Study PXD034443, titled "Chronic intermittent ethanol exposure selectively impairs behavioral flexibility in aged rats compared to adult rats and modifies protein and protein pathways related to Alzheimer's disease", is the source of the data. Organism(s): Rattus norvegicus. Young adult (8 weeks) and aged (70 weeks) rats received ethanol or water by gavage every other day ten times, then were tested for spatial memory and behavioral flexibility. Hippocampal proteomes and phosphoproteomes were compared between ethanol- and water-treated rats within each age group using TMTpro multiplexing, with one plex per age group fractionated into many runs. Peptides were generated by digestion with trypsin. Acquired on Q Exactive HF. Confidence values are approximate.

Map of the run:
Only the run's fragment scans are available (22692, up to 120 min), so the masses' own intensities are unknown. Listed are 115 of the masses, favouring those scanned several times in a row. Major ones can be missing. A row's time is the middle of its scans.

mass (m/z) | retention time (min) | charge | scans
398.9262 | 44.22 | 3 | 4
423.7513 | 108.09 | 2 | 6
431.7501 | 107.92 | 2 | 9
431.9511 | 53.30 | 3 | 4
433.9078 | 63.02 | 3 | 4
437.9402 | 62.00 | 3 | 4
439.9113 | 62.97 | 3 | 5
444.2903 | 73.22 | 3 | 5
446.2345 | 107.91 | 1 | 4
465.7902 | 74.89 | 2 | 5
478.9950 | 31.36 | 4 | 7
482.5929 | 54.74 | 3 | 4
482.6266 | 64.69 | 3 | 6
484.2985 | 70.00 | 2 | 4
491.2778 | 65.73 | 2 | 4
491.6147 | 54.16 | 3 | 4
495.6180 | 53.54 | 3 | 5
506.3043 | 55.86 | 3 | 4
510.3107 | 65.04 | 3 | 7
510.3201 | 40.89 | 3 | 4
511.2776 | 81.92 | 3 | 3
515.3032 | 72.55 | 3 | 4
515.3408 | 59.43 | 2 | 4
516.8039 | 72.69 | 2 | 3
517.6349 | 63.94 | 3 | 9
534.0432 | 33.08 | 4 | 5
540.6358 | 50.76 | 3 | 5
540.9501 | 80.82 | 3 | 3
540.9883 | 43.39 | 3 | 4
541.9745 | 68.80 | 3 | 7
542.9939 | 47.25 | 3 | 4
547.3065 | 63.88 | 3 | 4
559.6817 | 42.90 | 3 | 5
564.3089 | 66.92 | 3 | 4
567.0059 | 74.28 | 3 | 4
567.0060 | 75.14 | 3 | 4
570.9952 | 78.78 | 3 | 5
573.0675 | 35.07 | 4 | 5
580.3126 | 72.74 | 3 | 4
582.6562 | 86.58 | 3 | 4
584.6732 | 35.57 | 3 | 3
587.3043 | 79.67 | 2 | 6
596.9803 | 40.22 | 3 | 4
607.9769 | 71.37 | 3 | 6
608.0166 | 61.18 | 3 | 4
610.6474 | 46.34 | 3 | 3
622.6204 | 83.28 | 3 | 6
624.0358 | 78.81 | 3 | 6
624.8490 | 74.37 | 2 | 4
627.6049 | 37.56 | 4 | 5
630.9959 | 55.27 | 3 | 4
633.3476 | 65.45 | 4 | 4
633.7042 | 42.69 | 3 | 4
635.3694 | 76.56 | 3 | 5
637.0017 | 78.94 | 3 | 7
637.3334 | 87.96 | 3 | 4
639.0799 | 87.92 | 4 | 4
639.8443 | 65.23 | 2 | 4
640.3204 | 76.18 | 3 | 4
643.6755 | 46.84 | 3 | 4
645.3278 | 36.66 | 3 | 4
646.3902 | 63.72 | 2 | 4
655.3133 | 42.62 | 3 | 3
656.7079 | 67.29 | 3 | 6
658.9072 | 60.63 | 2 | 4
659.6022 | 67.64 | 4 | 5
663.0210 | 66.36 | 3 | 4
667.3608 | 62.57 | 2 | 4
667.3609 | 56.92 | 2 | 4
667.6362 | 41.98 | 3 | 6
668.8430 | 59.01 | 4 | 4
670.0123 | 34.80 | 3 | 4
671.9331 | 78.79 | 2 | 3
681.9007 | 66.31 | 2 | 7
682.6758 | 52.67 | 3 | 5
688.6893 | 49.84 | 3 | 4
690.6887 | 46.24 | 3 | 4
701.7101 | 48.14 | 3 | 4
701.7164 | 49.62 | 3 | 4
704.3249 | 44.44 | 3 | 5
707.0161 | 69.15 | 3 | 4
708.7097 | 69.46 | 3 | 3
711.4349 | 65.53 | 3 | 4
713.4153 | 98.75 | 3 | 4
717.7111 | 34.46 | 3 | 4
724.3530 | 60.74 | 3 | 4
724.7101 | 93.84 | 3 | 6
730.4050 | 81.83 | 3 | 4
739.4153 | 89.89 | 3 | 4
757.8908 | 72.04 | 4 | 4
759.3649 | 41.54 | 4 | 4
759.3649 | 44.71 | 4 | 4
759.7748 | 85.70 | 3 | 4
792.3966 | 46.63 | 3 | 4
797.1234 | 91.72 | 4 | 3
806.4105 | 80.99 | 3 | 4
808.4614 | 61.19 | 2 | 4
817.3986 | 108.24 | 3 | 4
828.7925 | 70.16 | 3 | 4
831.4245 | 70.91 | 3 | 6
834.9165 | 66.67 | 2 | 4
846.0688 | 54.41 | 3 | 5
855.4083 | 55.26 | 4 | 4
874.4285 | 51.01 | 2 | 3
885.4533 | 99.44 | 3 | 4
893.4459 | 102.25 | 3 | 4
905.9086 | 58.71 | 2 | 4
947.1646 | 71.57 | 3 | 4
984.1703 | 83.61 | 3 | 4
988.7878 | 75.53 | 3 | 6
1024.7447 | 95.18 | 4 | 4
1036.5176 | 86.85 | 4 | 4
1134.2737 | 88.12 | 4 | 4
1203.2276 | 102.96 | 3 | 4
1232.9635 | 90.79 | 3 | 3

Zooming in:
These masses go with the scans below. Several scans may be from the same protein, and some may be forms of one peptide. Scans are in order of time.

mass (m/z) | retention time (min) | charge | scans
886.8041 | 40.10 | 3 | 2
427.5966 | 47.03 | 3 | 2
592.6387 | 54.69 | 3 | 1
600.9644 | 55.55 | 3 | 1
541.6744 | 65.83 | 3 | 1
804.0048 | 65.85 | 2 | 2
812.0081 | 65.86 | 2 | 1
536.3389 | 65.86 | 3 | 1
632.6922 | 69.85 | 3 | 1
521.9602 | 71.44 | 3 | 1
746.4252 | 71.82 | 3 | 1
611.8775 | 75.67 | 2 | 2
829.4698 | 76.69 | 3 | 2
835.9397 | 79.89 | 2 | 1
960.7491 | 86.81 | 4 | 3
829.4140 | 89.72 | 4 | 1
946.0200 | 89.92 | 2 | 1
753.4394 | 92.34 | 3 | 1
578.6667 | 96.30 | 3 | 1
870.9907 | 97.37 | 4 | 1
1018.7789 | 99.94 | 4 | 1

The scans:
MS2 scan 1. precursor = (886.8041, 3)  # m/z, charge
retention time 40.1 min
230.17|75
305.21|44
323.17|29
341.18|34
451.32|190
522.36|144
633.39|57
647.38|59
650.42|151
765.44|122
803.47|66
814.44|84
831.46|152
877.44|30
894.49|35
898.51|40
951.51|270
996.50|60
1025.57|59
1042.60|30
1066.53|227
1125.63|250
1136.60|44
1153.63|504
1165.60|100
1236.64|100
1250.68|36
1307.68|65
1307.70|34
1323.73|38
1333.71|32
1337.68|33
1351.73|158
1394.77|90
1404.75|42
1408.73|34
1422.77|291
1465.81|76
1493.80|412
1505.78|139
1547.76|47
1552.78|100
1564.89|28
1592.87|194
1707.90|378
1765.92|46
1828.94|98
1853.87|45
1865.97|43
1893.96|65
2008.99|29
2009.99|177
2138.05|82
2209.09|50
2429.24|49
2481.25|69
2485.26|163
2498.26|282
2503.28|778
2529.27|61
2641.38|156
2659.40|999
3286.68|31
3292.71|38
Assignment: [+304.2071]-GREPSPPQPTAAVDGEDQAK[+304.2071]
Certainty: 0.99
Not ruled out: n/a
From: Pre-B-cell leukemia transcription factor-interacting protein 1 (Pbxip1, A2VD12)
Labelled peaks:
mz,ion
305.21,intact tag
323.17,int(PPQ)
341.18,int(PTAA)
451.32,y_1
522.36,y_2
633.39,y_3-NH3
647.38,b_3
650.42,y_3
765.44,y_4
803.47,a_5
814.44,b_5-NH3
831.46,b_5
894.49,y_5
951.51,y_6
1025.57,b_7
1066.53,y_7
1125.63,a_8
1136.60,b_8-NH3
1153.63,b_8
1165.60,y_8
1236.64,y_9
1250.68,b_9
1307.68,y_10
1323.73,a_10
1333.71,b_10-H2O
1351.73,b_10
1394.77,a_11
1404.75,b_11-H2O
1408.73,y_11
1422.77,b_11
1465.81,a_12
1493.80,b_12
1505.78,y_12
1592.87,b_13
1707.90,b_14
1865.97,a_16
1893.96,b_16
2008.99,b_17

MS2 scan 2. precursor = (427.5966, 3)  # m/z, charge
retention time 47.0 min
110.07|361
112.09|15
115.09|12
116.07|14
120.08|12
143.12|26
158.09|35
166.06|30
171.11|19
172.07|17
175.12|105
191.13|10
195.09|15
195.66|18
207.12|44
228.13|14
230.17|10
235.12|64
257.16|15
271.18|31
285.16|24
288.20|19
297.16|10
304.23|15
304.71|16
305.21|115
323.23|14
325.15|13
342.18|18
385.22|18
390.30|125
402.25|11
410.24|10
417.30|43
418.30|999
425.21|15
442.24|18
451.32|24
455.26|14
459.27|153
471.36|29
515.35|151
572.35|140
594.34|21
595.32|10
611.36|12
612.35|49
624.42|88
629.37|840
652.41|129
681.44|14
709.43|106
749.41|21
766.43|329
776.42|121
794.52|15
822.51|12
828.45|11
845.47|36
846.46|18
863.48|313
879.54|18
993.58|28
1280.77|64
Assignment: [+304.2071]-LPHGLGNLR
Certainty: 0.99
Not ruled out: n/a
From: Leucine-rich repeat protein SHOC-2 (Shoc2, Q6AYI5)
Labelled peaks:
mz,ion
110.07,immonium H
112.09,immonium R-NH3
143.12,int(GL-CO)
158.09,y_1-NH3
171.11,int(GL)
172.07,int(GN)
175.12,y_1
195.09,int(HG)
207.12,int(PH-CO)
228.13,int(NL)
235.12,int(PH)
271.18,y_2-NH3
285.16,int(LGN)
288.20,y_2
305.21,intact tag
342.18,int(GLGN)
385.22,y_3-NH3
390.30,a_1
402.25,y_3
418.30,b_1
442.24,y_4-NH3
459.27,y_4
515.35,b_2
572.35,y_5
612.35,y_6-NH3
624.42,a_3
629.37,y_6
652.41,b_3
681.44,a_4
709.43,b_4
749.41,y_7-NH3
766.43,y_7
794.52,a_5
822.51,b_5
846.46,y_8-NH3
863.48,y_8
879.54,b_6
993.58,b_7
1280.77,precursor

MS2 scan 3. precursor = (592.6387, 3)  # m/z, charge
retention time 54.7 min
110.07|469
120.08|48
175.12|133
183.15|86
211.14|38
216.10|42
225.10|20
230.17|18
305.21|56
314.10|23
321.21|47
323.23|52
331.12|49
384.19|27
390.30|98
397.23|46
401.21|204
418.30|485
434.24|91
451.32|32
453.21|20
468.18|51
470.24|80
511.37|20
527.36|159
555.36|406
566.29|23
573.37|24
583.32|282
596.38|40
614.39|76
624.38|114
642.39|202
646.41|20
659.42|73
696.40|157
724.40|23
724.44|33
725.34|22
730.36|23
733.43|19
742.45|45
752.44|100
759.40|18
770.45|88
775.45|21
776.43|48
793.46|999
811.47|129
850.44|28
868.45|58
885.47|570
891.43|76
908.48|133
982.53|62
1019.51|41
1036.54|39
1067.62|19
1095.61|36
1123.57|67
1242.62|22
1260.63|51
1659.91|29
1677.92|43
Assignment: [+304.2071]-LHSQDPLLS[+79.9663]PER
Certainty: 0.99
Not ruled out: n/a
From: Shisa family member 6 (Shisa6, A0A8I6AEE6)
Labelled peaks:
mz,ion
110.07,immonium H
175.12,y_1
183.15,int(PL-CO)
211.14,int(PL)
216.10,int(SQ)
225.10,int(HS)
305.21,intact tag
331.12,int(SQD)
384.19,y_3-NH3
390.30,a_1
397.23,y_7-H3PO4(2+)
401.21,y_3
418.30,b_1
434.24,b_5-H2O(2+)
468.18,int(HSQD)
470.24,y_4-H3PO4
527.36,a_2
555.36,b_2
583.32,y_5-H3PO4
614.39,a_3
624.38,b_3-H2O
642.39,b_3
696.40,y_6-H3PO4
742.45,a_4
752.44,b_4-H2O
770.45,b_4
793.46,y_7-H3PO4
868.45,b_5-NH3
885.47,b_5
891.43,y_7
908.48,y_8-H3PO4
982.53,b_6
1036.54,y_9-H3PO4
1067.62,a_7
1095.61,b_7
1123.57,y_10-H3PO4
1260.63,y_11-H3PO4

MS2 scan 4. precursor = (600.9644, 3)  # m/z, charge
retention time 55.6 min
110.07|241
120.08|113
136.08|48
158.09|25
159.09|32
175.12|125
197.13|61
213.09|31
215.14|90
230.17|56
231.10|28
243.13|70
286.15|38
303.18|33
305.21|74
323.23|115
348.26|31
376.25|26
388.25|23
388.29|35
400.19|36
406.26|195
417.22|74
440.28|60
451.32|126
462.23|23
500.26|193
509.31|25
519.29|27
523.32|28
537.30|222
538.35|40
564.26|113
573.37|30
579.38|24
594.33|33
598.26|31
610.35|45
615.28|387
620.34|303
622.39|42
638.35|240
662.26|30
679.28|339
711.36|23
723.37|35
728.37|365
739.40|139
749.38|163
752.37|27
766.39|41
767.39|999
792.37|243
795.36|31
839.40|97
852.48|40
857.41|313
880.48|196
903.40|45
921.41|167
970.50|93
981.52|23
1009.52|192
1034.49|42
Assignment: [+304.2071]-TMTELEIDM[+15.9949]NQR
Certainty: 0.99
Not ruled out: n/a
From: Ubiquitin carboxyl-terminal hydrolase (Usp5, A6ILL7)
Labelled peaks:
mz,ion
158.09,y_1-NH3
175.12,y_1
213.09,int(TE-H2O)
215.14,int(EL-CO)
231.10,int(TE)
243.13,int(EL)
286.15,y_2-NH3
303.18,y_2
305.21,intact tag
400.19,y_3-NH3
406.26,b_1
417.22,y_3
500.26,y_4-CH4SO
509.31,a_2
519.29,b_2-H2O
537.30,b_2
564.26,y_4
610.35,a_3
615.28,y_5-CH4SO
620.34,b_3-H2O
638.35,b_3
662.26,y_5-NH3
679.28,y_5
728.37,y_6-CH4SO
739.40,a_4
749.38,b_4-H2O
767.39,b_4
792.37,y_6
852.48,a_5
857.41,y_7-CH4SO
880.48,b_5
903.40,y_7-H2O
921.41,y_7
970.50,y_8-CH4SO
981.52,a_6
1009.52,b_6
1034.49,y_8

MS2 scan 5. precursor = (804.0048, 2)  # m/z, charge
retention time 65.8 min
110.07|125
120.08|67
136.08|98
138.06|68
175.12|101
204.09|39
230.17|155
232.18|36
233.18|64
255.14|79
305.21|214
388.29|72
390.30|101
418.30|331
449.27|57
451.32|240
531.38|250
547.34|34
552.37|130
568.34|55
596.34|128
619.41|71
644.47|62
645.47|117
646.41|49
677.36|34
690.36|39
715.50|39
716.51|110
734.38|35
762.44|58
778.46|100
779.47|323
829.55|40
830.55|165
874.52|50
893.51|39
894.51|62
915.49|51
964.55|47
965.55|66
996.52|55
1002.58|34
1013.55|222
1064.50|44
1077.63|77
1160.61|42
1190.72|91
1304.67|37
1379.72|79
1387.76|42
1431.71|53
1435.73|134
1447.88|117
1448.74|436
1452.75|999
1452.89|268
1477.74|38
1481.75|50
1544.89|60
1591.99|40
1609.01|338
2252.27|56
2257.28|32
Assignment: [+304.2071]-IIIANPETK[+304.2071]
Certainty: 0.99
Not ruled out: n/a
From: Disco-interacting protein 2 homolog C (Dip2c, D3ZZB0)
Labelled peaks:
mz,ion
305.21,intact tag
390.30,a_1
418.30,b_1
451.32,y_1
531.38,b_2
552.37,y_2
644.47,b_3
715.50,b_4
778.46,y_4
829.55,b_5

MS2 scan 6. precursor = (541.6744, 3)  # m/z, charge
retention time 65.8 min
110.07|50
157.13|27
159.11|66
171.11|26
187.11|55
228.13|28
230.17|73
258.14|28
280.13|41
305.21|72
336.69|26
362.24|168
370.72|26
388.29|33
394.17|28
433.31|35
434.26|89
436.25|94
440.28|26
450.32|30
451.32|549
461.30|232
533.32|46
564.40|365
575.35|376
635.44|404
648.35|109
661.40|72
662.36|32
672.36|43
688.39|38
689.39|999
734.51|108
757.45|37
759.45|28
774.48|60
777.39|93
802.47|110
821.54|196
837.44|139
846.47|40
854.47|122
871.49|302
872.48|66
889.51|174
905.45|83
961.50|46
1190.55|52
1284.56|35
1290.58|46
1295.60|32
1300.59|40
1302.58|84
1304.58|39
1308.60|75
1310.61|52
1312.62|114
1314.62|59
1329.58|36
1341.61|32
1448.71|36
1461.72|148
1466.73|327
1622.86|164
Assignment: [+304.2071]-GVNNISVALK[+304.2071]
Certainty: 0.99
Not ruled out: n/a
From: Neuron navigator 1 (Nav1, D4A5I4)
Labelled peaks:
mz,ion
159.11,int(SV-CO)
171.11,int(VA)
187.11,int(SV)
228.13,int(NI)
258.14,int(SVA)
305.21,intact tag
362.24,b_1
433.31,a_2
451.32,y_1
461.30,b_2
564.40,y_2
575.35,b_3
635.44,y_3
661.40,a_4
672.36,b_4-NH3
689.39,b_4
734.51,y_4
774.48,a_5
802.47,b_5
821.54,y_5
871.49,b_6-H2O
872.48,b_6-NH3
889.51,b_6

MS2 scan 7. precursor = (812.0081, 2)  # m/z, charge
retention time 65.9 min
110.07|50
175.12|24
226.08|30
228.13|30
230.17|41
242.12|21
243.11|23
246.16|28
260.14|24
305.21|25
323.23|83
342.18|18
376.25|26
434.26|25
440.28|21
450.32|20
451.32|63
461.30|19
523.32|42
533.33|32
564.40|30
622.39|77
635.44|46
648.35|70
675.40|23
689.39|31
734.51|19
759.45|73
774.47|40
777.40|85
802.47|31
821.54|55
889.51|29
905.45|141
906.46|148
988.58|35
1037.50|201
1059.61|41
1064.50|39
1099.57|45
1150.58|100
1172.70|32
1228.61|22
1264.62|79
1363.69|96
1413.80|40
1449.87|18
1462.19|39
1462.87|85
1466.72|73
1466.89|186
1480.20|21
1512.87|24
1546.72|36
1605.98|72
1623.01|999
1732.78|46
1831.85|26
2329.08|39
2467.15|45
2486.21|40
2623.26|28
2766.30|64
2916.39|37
Same neutral mass as scan 6, in a different charge state and at about the same time. The peaks in common include scan 6's b_4, b_5, b_6, y_1, y_2, y_3, y_4 and y_5.
Assignment: [+304.2071]-GVNNISVALK[+304.2071]
Certainty: 0.90
Not ruled out: n/a
From: Neuron navigator 1 (Nav1, D4A5I4)
Labelled peaks:
mz,ion
305.21,intact tag
451.32,y_1
461.30,b_2
564.40,y_2
622.39,y_9-H2O(2+)
635.44,y_3
689.39,b_4
734.51,y_4
802.47,b_5
821.54,y_5
889.51,b_6
988.58,b_7
1059.61,b_8
1172.70,b_9
1623.01,precursor

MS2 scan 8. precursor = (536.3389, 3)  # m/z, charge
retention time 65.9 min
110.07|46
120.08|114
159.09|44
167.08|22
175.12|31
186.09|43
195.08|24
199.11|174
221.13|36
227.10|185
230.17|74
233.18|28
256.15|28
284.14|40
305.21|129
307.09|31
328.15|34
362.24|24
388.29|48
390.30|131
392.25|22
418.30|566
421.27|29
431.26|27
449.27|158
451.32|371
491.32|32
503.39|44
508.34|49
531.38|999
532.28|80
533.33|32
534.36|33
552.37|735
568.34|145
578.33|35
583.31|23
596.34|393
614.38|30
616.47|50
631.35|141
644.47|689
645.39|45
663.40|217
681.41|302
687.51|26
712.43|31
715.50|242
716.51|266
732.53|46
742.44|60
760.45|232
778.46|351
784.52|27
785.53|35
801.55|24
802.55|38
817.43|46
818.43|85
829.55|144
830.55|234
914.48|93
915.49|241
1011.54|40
Same neutral mass as scan 5, in a different charge state and at about the same time. Shared peaks include scan 5's b_1, b_2, b_3, b_4, b_5, y_1, y_2 and y_4.
Assignment: [+304.2071]-IIIANPETK[+304.2071]
Certainty: 0.99
Not ruled out: n/a
From: Disco-interacting protein 2 homolog C (Dip2c, D3ZZB0)
Labelled peaks:
mz,ion
186.09,int(AN)
199.11,int(PE-CO)
227.10,int(PE)
305.21,intact tag
328.15,int(PET)
390.30,a_1
418.30,b_1
451.32,y_1
503.39,a_2
531.38,b_2
534.36,y_2-H2O
552.37,y_2
616.47,a_3
644.47,b_3
663.40,y_3-H2O
681.41,y_3
687.51,a_4
715.50,b_4
760.45,y_4-H2O
778.46,y_4
801.55,a_5
829.55,b_5
Further peaks fit a co-eluting peptide: [+304.2071]-GSFPPWVQQTR (3+), giving y_1 175.12, b_2 449.27, y_4 532.28, b_3 596.34, y_5 631.35, y_6 817.43, y_7 914.48, y_8 1011.54

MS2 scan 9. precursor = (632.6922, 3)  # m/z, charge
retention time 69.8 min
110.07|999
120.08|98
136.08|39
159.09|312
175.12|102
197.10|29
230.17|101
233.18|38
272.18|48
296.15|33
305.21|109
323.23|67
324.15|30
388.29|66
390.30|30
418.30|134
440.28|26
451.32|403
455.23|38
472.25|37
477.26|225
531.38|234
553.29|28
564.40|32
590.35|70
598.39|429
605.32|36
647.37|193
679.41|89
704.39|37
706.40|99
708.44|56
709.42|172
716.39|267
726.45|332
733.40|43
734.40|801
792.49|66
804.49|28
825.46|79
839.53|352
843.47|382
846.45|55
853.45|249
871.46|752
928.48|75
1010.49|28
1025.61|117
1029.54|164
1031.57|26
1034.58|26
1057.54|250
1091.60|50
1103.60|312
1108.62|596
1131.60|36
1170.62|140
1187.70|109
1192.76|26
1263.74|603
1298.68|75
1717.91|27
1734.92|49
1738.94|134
Assignment: [+304.2071]-GDIGSHWLQFK[+304.2071]
Certainty: 0.99
Not ruled out: n/a
From: Up-regulator of cell proliferation (Urgcp, A0A8I6AE57)
Labelled peaks:
mz,ion
110.07,immonium H
120.08,immonium F
159.09,immonium W
296.15,int(HW-CO)
305.21,intact tag
324.15,int(HW)
451.32,y_1
477.26,b_2
590.35,b_3
598.39,y_2
647.37,b_4
706.40,a_5
708.44,y_3-H2O
709.42,y_3-NH3
716.39,b_5-H2O
726.45,y_3
734.40,b_5
839.53,y_4
843.47,a_6
853.45,b_6-H2O
871.46,b_6
1025.61,y_5
1029.54,a_7
1057.54,b_7
1170.62,b_8
1298.68,b_9
Further peaks fit a co-eluting peptide: [+304.2071]-LFNIPAER (2+), giving y_1 175.12, y_4 472.25, b_3 679.41, b_4 792.49, y_7 846.45

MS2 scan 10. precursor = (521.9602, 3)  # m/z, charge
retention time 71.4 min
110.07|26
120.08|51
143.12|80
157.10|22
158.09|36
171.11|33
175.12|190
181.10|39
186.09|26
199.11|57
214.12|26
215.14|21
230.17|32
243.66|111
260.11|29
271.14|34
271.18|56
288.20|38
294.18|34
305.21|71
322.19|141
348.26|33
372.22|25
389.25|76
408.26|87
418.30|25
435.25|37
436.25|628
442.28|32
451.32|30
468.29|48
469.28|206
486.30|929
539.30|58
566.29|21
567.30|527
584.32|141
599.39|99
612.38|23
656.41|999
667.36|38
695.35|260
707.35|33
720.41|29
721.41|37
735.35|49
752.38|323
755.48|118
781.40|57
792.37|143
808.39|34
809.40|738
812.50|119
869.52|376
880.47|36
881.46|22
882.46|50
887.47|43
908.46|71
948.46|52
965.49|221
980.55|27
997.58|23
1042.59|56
Assignment: [+304.2071]-MMQGGVGIPTIR
Certainty: 0.99
Not ruled out: n/a
From: Casein kinase I isoform delta (Csnk1d, Q06486)
Labelled peaks:
mz,ion
143.12,int(GI-CO)
157.10,int(GV)
158.09,y_1-NH3
171.11,int(GI)
175.12,y_1
181.10,int(PT-H2O)
186.09,int(QG)
199.11,int(PT)
214.12,int(GGV)
215.14,int(TI)
243.66,y_4(2+)
260.11,int(MQ)
271.14,int(GGVG)
271.18,y_2-NH3
288.20,y_2
305.21,intact tag
372.22,y_3-NH3
389.25,y_3
408.26,a_1
436.25,b_1
468.29,y_4-H2O
469.28,y_4-NH3
486.30,y_4
539.30,a_2
567.30,b_2
599.39,y_5
656.41,y_6
667.36,a_3
695.35,b_3
735.35,b_4-NH3
752.38,b_4
755.48,y_7
781.40,a_5
792.37,b_5-NH3
809.40,b_5
812.50,y_8
869.52,y_9
880.47,a_6
908.46,b_6
948.46,b_7-NH3
965.49,b_7
980.55,y_10-NH3
997.58,y_10

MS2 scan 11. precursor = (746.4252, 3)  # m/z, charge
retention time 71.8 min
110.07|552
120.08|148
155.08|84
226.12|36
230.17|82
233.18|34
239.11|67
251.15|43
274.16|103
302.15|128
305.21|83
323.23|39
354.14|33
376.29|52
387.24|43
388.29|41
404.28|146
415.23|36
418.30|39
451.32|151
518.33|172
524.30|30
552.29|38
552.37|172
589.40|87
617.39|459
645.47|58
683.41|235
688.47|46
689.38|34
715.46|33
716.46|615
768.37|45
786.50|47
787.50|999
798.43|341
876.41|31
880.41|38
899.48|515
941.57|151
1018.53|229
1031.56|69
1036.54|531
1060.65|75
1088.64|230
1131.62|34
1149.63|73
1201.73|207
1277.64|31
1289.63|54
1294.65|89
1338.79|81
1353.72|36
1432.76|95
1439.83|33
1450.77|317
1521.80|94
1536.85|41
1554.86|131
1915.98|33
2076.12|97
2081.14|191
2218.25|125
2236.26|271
Assignment: [+304.2071]-VNVVAPGFIHTDMTK[+304.2071]
Certainty: 0.99
Not ruled out: n/a
From: 3-oxoacyl-[acyl-carrier-protein] reductase (Cbr4, Q7TS56)
Labelled peaks:
mz,ion
110.07,immonium H
120.08,immonium F
155.08,int(PG)
226.12,int(APG)
239.11,int(HT)
251.15,int(IH)
302.15,int(PGF)
305.21,intact tag
354.14,int(HTD)
376.29,a_1
404.28,b_1
415.23,int(PGFI)
451.32,y_1
518.33,b_2
552.29,int(PGFIH)
552.37,y_2
589.40,a_3
617.39,b_3
683.41,y_3
688.47,a_4
716.46,b_4
787.50,b_5
798.43,y_4
899.48,y_5
941.57,b_7
1018.53,y_6-H2O
1036.54,y_6
1060.65,a_8
1088.64,b_8
1131.62,y_7-H2O
1149.63,y_7
1201.73,b_9
1338.79,b_10
1353.72,y_9
1432.76,y_10-H2O
1439.83,b_11
1450.77,y_10
1521.80,y_11
1536.85,b_12-H2O
1554.86,b_12

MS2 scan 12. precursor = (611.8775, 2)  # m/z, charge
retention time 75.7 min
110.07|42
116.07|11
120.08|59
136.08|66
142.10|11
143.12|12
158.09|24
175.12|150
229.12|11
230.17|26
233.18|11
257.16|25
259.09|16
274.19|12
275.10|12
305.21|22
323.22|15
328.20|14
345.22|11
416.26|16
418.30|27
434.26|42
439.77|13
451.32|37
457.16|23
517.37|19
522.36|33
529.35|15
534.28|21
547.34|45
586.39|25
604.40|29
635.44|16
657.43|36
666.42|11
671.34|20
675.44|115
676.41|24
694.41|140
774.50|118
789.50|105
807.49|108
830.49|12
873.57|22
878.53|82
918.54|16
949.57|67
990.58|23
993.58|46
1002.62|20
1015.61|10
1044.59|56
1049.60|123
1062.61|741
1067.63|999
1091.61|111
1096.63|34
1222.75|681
Assignment: [+304.2071]-ELFLAAVR
Certainty: 0.99
Not ruled out: n/a
From: Peroxisomal targeting signal 1 receptor (Pex5, Q2M2R8)
Labelled peaks:
mz,ion
120.08,immonium F
158.09,y_1-NH3
175.12,y_1
257.16,y_2-NH3
274.19,y_2
305.21,intact tag
328.20,y_3-NH3
345.22,y_3
416.26,y_4
434.26,b_1
529.35,y_5
547.34,b_2
666.42,a_3
676.41,y_6
694.41,b_3
789.50,y_7
807.49,b_4
878.53,b_5
949.57,b_6
1222.75,precursor

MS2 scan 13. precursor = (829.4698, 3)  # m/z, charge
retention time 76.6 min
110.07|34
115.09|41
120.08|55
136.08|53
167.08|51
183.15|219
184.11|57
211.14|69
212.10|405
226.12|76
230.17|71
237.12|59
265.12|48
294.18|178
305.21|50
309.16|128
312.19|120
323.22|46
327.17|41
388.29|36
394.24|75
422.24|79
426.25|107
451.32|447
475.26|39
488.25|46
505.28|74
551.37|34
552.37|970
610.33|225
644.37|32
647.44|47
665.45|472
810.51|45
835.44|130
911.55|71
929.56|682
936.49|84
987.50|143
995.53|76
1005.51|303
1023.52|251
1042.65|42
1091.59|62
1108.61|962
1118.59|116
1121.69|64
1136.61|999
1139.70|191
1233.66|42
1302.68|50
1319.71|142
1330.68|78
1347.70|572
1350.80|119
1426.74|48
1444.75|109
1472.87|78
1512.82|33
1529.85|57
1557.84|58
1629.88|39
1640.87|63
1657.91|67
Assignment: RTPAPSPQTSIPNPITYLTK[+304.2071]
Certainty: 0.99
Not ruled out: n/a
From: NADH dehydrogenase [ubiquinone] 1 beta subcomplex subunit 10 (Ndufb10, A6HCX0)
Labelled peaks:
mz,ion
136.08,immonium Y
183.15,int(IP-CO)
184.11,int(PN-CO)
211.14,int(IP)
212.10,int(PN)
226.12,int(PQ)
237.12,int(TY-CO)
265.12,int(TY)
294.18,int(PIT-H2O)
305.21,intact tag
309.16,int(PNP)
312.19,int(PIT)
327.17,int(PQT)
422.24,int(IPNP)
426.25,b_4
451.32,y_1
475.26,int(PITY)
552.37,y_2
610.33,b_6
647.44,y_3-H2O
665.45,y_3
810.51,y_4-H2O
835.44,b_8
911.55,y_5-H2O
929.56,y_5
936.49,b_9
995.53,a_10
1005.51,b_10-H2O
1023.52,b_10
1042.65,y_6
1108.61,a_11
1118.59,b_11-H2O
1121.69,y_7-H2O
1136.61,b_11
1139.70,y_7
1233.66,b_12
1319.71,a_13
1330.68,b_13-NH3
1347.70,b_13
1350.80,y_9
1426.74,b_14-H2O
1444.75,b_14
1529.85,a_15
1557.84,b_15
1640.87,b_16-H2O

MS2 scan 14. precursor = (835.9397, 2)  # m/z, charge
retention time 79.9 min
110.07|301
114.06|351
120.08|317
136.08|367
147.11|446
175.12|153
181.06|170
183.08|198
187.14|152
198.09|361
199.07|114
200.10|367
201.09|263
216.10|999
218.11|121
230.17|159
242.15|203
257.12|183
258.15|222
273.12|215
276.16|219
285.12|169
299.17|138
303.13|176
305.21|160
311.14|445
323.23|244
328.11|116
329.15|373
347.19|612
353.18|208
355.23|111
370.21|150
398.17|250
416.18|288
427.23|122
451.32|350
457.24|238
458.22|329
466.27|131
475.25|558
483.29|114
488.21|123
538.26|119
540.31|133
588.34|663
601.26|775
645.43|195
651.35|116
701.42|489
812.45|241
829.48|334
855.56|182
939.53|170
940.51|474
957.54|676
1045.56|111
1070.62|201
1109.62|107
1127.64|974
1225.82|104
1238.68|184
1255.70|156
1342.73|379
Assignment: unidentified

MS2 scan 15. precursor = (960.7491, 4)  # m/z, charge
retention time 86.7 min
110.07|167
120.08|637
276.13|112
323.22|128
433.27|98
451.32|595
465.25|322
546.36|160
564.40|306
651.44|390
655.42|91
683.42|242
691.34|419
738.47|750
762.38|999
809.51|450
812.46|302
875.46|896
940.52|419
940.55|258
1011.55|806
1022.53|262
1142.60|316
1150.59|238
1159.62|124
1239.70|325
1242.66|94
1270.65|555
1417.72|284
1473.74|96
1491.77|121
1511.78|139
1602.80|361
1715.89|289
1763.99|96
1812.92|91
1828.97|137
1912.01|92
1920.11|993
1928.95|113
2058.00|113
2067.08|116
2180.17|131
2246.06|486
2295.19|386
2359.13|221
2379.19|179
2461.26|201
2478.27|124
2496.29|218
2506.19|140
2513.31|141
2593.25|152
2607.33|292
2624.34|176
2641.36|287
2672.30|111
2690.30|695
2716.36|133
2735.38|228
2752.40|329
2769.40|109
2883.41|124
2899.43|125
Assignment: [+304.2071]-QLHEQAMQFGQLLTHLDTTQQM[+15.9949]MASSLK[+304.2071]
Certainty: 0.95
Not ruled out: n/a
From: Dynactin subunit 2 (Dctn2, Q6AYH5)
Labelled peaks:
mz,ion
110.07,immonium H
120.08,immonium F
276.13,int(QF)
433.27,b_1
451.32,y_1
546.36,b_2
564.40,y_2
651.44,y_3
655.42,a_3
683.42,b_3
738.47,y_4
809.51,y_5
812.46,b_4
940.52,b_5
940.55,y_6
1011.55,b_6
1142.60,b_7
1242.66,a_8
1270.65,b_8
1417.72,b_9
1602.80,b_11
1715.89,b_12
1828.97,b_13
1912.01,b_14-H2O
2067.08,b_15
2180.17,b_16
2295.19,b_17
2607.33,b_20-H2O
2735.38,b_21-H2O
2883.41,b_22-NH3

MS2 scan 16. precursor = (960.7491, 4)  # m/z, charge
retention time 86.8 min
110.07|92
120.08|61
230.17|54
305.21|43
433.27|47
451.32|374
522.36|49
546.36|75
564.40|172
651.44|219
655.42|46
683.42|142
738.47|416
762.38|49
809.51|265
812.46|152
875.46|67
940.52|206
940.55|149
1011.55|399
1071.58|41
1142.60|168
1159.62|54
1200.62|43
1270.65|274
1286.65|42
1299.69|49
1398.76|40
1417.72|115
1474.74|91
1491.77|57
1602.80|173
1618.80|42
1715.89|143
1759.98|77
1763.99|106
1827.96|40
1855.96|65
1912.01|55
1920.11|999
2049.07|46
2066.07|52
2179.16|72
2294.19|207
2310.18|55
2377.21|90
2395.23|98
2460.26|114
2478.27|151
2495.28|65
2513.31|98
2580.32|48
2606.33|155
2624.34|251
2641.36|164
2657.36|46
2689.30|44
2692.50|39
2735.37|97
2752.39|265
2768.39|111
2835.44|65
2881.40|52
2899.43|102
Same precursor as scan 15 and at about the same time. Shared peaks include that scan's b_11, b_12, y_1, y_2, y_3, y_4, y_5 and y_6.
Assignment: [+304.2071]-QLHEQAMQFGQLLTHLDTTQQM[+15.9949]MASSLK[+304.2071]
Certainty: 0.95
Not ruled out: n/a
From: Dynactin subunit 2 (Dctn2, Q6AYH5)
Labelled peaks:
mz,ion
110.07,immonium H
120.08,immonium F
305.21,intact tag
433.27,b_1
451.32,y_1
546.36,b_2
564.40,y_2
651.44,y_3
655.42,a_3
683.42,b_3
738.47,y_4
809.51,y_5
812.46,b_4
940.52,b_5
940.55,y_6
1011.55,b_6
1142.60,b_7
1270.65,b_8
1417.72,b_9
1474.74,b_10
1602.80,b_11
1715.89,b_12
1912.01,b_14-H2O
2049.07,b_15-H2O
2735.37,b_21-H2O

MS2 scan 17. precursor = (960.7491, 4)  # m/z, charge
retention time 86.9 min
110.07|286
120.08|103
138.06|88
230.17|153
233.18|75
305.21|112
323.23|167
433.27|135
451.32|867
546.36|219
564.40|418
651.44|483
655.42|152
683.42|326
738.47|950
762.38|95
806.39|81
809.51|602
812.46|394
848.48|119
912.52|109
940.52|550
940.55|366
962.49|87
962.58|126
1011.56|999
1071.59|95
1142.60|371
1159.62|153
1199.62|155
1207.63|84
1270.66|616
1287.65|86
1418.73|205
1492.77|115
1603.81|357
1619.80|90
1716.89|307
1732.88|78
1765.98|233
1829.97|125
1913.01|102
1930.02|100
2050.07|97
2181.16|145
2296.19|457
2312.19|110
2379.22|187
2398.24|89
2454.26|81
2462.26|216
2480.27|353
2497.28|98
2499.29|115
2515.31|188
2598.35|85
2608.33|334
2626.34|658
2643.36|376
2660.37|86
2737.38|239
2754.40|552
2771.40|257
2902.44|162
The same precursor as scan 15 and at about the same time. The peaks in common include that scan's b_7, b_8, y_1, y_2, y_3, y_4, y_5 and y_6.
Assignment: [+304.2071]-QLHEQAMQFGQLLTHLDTTQQM[+15.9949]MASSLK[+304.2071]
Certainty: 0.95
Not ruled out: n/a
From: Dynactin subunit 2 (Dctn2, Q6AYH5)
Labelled peaks:
mz,ion
110.07,immonium H
120.08,immonium F
305.21,intact tag
433.27,b_1
451.32,y_1
546.36,b_2
564.40,y_2
651.44,y_3
655.42,a_3
683.42,b_3
738.47,y_4
809.51,y_5
812.46,b_4
912.52,a_5
940.52,b_5
940.55,y_6
1011.56,b_6
1142.60,b_7
1270.66,b_8
1913.01,b_14-NH3
1930.02,b_14
2050.07,b_15-NH3
2379.22,b_18-NH3
2480.27,b_19-NH3
2497.28,b_19
2608.33,b_20-NH3

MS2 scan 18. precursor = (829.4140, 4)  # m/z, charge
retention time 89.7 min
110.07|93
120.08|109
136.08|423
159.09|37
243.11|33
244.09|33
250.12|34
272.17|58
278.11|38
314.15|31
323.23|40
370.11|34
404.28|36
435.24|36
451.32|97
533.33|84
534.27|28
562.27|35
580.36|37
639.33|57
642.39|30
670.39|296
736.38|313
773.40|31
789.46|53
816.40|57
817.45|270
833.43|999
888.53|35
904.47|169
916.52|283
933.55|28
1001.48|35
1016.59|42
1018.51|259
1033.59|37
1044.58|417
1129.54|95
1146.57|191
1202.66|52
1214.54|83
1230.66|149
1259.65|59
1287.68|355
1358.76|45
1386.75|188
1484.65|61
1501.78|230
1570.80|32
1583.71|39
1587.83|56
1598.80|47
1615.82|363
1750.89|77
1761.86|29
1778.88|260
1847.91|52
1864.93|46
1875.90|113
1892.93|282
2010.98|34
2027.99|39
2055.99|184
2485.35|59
Assignment: [+304.2071]-VEHFVQWGVDNYNYLQNAPPGFYPR
Certainty: 0.99
Not ruled out: n/a
From: MICOS complex subunit (Apoo, M0R7V3)
Labelled peaks:
mz,ion
110.07,immonium H
120.08,immonium F
136.08,immonium Y
159.09,immonium W
243.11,int(QN)
250.12,int(NY-CO)
272.17,y_2
278.11,int(NY)
314.15,int(QNA)
404.28,b_1
435.24,y_3
533.33,b_2
562.27,int(PPGFY)
639.33,y_5
642.39,a_3
670.39,b_3
736.38,y_6
789.46,a_4
816.40,y_7-NH3
817.45,b_4
833.43,y_7
888.53,a_5
904.47,y_8
916.52,b_5
1001.48,y_9-NH3
1016.59,a_6
1018.51,y_9
1044.58,b_6
1129.54,y_10-NH3
1146.57,y_10
1202.66,a_7
1230.66,b_7
1259.65,y_11
1287.68,b_8
1358.76,a_9
1386.75,b_9
1501.78,b_10
1587.83,a_11
1598.80,b_11-NH3
1615.82,b_11
1750.89,a_12
1761.86,b_12-NH3
1778.88,b_12
1864.93,a_13
1875.90,b_13-NH3
1892.93,b_13
2027.99,a_14
2055.99,b_14

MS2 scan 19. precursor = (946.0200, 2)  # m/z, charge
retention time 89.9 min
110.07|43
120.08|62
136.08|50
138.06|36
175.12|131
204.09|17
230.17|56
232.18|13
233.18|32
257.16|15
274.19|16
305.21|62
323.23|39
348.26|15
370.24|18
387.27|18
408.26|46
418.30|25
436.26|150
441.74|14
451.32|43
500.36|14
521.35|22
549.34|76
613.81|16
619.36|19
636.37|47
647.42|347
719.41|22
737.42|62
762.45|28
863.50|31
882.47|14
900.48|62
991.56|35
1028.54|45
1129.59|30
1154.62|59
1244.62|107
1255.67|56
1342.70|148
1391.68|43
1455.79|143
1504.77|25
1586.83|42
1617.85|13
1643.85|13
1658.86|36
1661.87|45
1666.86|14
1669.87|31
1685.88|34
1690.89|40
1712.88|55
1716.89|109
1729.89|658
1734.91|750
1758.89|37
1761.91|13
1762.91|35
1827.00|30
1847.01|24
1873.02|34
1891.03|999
Assignment: [+304.2071]-MLSTYQTDFILVR
Certainty: 0.99
Not ruled out: n/a
From: Cytosolic arginine sensor for mTORC1 subunit 1 (Castor1, Q5BJZ0)
Labelled peaks:
mz,ion
120.08,immonium F
136.08,immonium Y
175.12,y_1
257.16,y_2-NH3
274.19,y_2
305.21,intact tag
370.24,y_3-NH3
387.27,y_3
408.26,a_1
436.26,b_1
500.36,y_4
521.35,a_2
549.34,b_2
636.37,b_3
647.42,y_5
719.41,b_4-H2O
737.42,b_4
762.45,y_6
863.50,y_7
882.47,b_5-H2O
900.48,b_5
991.56,y_8
1028.54,b_6
1129.59,b_7
1154.62,y_9
1244.62,b_8
1255.67,y_10
1342.70,y_11
1391.68,b_9
1455.79,y_12
1504.77,b_10
1617.85,b_11
1891.03,precursor

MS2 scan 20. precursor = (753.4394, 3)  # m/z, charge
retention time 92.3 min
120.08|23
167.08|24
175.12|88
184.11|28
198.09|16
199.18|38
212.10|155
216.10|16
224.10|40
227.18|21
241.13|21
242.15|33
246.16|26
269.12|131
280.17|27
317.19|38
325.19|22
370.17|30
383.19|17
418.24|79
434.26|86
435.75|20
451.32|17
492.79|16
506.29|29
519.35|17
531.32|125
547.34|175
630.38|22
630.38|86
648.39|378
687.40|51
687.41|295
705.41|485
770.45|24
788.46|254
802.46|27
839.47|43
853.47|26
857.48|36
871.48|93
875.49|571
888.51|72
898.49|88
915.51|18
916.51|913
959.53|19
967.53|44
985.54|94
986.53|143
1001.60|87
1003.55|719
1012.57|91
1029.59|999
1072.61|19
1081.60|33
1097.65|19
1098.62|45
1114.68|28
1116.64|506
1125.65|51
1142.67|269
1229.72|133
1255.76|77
Assignment: [+304.2071]-ELTGPNLLIQSTGVLTAAR
Certainty: 0.99
Not ruled out: n/a
From: Ecotropic viral integration site 2A (Evi2a, A6HH89)
Labelled peaks:
mz,ion
175.12,y_1
184.11,int(PN-CO)
198.09,int(QS-H2O)
199.18,int(LL-CO)
212.10,int(PN)
216.10,int(QS)
227.18,int(LL)
242.15,int(IQ)
246.16,y_2
269.12,int(GPN)
317.19,y_3
325.19,int(PNL)
370.17,int(TGPN)
418.24,y_4
434.26,b_1
519.35,a_2
531.32,y_5
547.34,b_2
630.38,b_3-H2O
648.39,b_3
687.40,b_4-H2O
687.41,y_7
705.41,b_4
770.45,y_8-H2O
788.46,y_8
802.46,b_5
857.48,y_9-H2O
875.49,y_9
888.51,a_6
898.49,b_6-H2O
916.51,b_6
985.54,y_10-H2O
986.53,y_10-NH3
1001.60,a_7
1003.55,y_10
1012.57,b_7-NH3
1029.59,b_7
1098.62,y_11-H2O
1114.68,a_8
1116.64,y_11
1125.65,b_8-NH3
1142.67,b_8
1229.72,y_12
1255.76,b_9

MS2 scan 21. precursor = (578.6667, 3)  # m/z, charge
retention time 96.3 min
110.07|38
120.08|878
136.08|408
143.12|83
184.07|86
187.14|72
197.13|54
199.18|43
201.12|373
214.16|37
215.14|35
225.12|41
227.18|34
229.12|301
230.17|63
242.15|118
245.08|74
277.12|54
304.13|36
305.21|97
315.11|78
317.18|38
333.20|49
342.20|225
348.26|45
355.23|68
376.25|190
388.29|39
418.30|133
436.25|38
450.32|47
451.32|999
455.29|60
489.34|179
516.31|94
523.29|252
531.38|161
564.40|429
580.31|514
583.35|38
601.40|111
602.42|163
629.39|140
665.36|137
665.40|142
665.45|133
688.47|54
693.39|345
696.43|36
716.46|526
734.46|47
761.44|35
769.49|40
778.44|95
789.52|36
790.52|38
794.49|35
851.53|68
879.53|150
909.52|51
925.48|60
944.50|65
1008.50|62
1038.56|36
Assignment: DLLLQLEDETLK[+304.2071]
Certainty: 0.99
Not ruled out: n/a
From: Amyloid beta precursor protein binding family B member 1 (Apbb1, P46933)
Labelled peaks:
mz,ion
201.12,a_2
229.12,b_2
305.21,intact tag
342.20,b_3
355.23,int(LLQ)
451.32,y_1
455.29,b_4
564.40,y_2
583.35,b_5
665.45,y_3
696.43,b_6
794.49,y_4
909.52,y_5
1038.56,y_6

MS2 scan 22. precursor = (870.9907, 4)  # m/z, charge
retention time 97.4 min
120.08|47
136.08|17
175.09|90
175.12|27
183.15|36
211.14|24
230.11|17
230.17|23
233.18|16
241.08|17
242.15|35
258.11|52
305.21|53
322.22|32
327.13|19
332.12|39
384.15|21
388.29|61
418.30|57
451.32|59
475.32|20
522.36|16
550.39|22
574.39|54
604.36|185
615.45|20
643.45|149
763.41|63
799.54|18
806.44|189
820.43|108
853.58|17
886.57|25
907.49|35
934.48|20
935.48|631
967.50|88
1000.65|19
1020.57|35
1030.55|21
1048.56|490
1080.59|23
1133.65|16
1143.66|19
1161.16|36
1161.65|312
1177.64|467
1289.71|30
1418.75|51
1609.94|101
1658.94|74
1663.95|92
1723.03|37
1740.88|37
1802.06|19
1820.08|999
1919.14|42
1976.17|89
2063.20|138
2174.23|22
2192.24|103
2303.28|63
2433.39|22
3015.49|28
Assignment: [+304.2071]-IGEW[+15.9949]ELIQESGVPLK[+304.2071]PLFGPGYTGIR
Certainty: 0.90
Not ruled out: n/a
From: Ubiquitin carboxyl-terminal hydrolase (Usp5, A6ILL7)
Labelled peaks:
mz,ion
120.08,immonium F
136.08,immonium Y
175.12,y_1
183.15,int(PL-CO)
211.14,int(PL)
230.11,int(QE-CO)
242.15,int(IQ)
258.11,int(QE)
305.21,intact tag
332.12,int(EW[+15.9949])
418.30,b_1
475.32,b_2
604.36,b_3
643.45,int(PLK[+304.2071])
763.41,y_7
806.44,b_4
820.43,y_8
853.58,int(PLK[+304.2071]PL)
907.49,a_5
935.48,b_5
967.50,y_9
1000.65,int(PLK[+304.2071]PLF)
1020.57,a_6
1030.55,b_6-H2O
1048.56,b_6
1080.59,y_10
1133.65,a_7
1143.66,b_15-H2O(2+)
1161.65,b_7
1177.64,y_11
1289.71,b_8
1418.75,b_9
1609.94,y_12
1723.03,y_13
1802.06,y_14-H2O
1820.08,y_14
1919.14,y_15
1976.17,y_16
2063.20,y_17
2174.23,y_18-H2O
2192.24,y_18
2303.28,y_19-NH3
2433.39,y_20

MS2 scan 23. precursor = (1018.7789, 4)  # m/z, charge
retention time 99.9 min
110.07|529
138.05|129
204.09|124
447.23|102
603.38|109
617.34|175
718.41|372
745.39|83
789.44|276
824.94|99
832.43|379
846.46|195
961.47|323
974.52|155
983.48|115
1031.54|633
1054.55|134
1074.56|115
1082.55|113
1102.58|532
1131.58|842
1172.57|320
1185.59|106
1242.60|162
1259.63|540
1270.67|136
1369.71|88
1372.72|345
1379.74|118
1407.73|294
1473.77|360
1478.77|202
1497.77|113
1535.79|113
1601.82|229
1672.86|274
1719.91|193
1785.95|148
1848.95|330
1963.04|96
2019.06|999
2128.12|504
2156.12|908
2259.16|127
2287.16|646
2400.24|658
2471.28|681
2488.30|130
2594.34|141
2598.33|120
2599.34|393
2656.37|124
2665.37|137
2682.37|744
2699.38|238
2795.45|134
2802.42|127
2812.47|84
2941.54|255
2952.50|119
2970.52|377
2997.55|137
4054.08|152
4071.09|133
Assignment: [+304.2071]-GLQDAGQGAPAHAGLAELGHMLAQTLQGLESQGINTGR
Certainty: 0.99
Not ruled out: n/a
From: Pre-B-cell leukemia transcription factor-interacting protein 1 (Pbxip1, A2VD12)
Labelled peaks:
mz,ion
110.07,immonium H
447.23,y_4
603.38,b_3
617.34,y_6
718.41,b_4
745.39,y_7
789.44,b_5
824.94,b_15(2+)
832.43,y_8
846.46,b_6
961.47,y_9
974.52,b_7
1031.54,b_8
1074.56,y_10
1102.58,b_9
1131.58,y_11
1242.60,y_12-NH3
1259.63,y_12
1270.67,b_11
1372.72,y_13
1379.74,a_12
1407.73,b_12
1473.77,y_14
1478.77,b_13
1535.79,b_14
1601.82,y_15
1672.86,y_16
1719.91,b_16
1785.95,y_17
1848.95,b_17
2019.06,b_19
2128.12,a_20
2156.12,b_20
2259.16,a_21
2287.16,b_21
2400.24,b_22
2471.28,b_23
2594.34,y_25
2599.34,b_24
2665.37,y_26
2682.37,b_25-H2O
2795.45,b_26-H2O
2802.42,y_27
2941.54,b_27
2952.50,y_29-H2O
2970.52,y_29

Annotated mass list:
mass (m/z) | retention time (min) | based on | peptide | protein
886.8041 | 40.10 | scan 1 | [+304.2071]-GREPSPPQPTAAVDGEDQAK[+304.2071] | Pbxip1
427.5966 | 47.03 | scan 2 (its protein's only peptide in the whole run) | [+304.2071]-LPHGLGNLR | Shoc2 (rests on one peptide)
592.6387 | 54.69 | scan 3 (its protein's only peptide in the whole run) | [+304.2071]-LHSQDPLLS[+79.9663]PER | Shisa6 (rests on one peptide)
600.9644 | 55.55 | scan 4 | [+304.2071]-TMTELEIDM[+15.9949]NQR | Usp5
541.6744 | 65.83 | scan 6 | [+304.2071]-GVNNISVALK[+304.2071] | Nav1
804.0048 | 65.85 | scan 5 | [+304.2071]-IIIANPETK[+304.2071] | Dip2c
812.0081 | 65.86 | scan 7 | [+304.2071]-GVNNISVALK[+304.2071] | Nav1
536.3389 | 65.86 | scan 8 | [+304.2071]-IIIANPETK[+304.2071] | Dip2c
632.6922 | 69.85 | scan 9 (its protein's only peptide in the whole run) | [+304.2071]-GDIGSHWLQFK[+304.2071] | Urgcp (rests on one peptide)
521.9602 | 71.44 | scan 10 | [+304.2071]-MMQGGVGIPTIR | Csnk1d
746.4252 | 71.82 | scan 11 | [+304.2071]-VNVVAPGFIHTDMTK[+304.2071] | Cbr4
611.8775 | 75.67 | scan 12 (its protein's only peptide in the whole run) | [+304.2071]-ELFLAAVR | Pex5 (rests on one peptide)
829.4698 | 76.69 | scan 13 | RTPAPSPQTSIPNPITYLTK[+304.2071] | Ndufb10
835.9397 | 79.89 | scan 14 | no label | -
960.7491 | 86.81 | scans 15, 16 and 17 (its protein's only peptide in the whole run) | [+304.2071]-QLHEQAMQFGQLLTHLDTTQQM[+15.9949]MASSLK[+304.2071] | Dctn2 (rests on one peptide)
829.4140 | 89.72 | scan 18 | [+304.2071]-VEHFVQWGVDNYNYLQNAPPGFYPR | Apoo
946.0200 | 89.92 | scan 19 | [+304.2071]-MLSTYQTDFILVR | Castor1
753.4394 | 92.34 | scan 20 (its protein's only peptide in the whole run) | [+304.2071]-ELTGPNLLIQSTGVLTAAR | Evi2a (rests on one peptide)
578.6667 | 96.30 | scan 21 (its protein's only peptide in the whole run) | DLLLQLEDETLK[+304.2071] | Apbb1 (rests on one peptide)
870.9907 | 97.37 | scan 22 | [+304.2071]-IGEW[+15.9949]ELIQESGVPLK[+304.2071]PLFGPGYTGIR | Usp5
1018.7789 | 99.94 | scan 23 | [+304.2071]-GLQDAGQGAPAHAGLAELGHMLAQTLQGLESQGINTGR | Pbxip1

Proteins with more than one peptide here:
- Scans 1 and 23: 2 peptides of Pre-B-cell leukemia transcription factor-interacting protein 1 (Pbxip1, A2VD12). These scans cover residues 162-181 and 411-448 of its 722 residues.
- Scans 4 and 22: 2 peptides of Ubiquitin carboxyl-terminal hydrolase (Usp5, A6ILL7). These scans cover residues 292-329 of its 858 residues.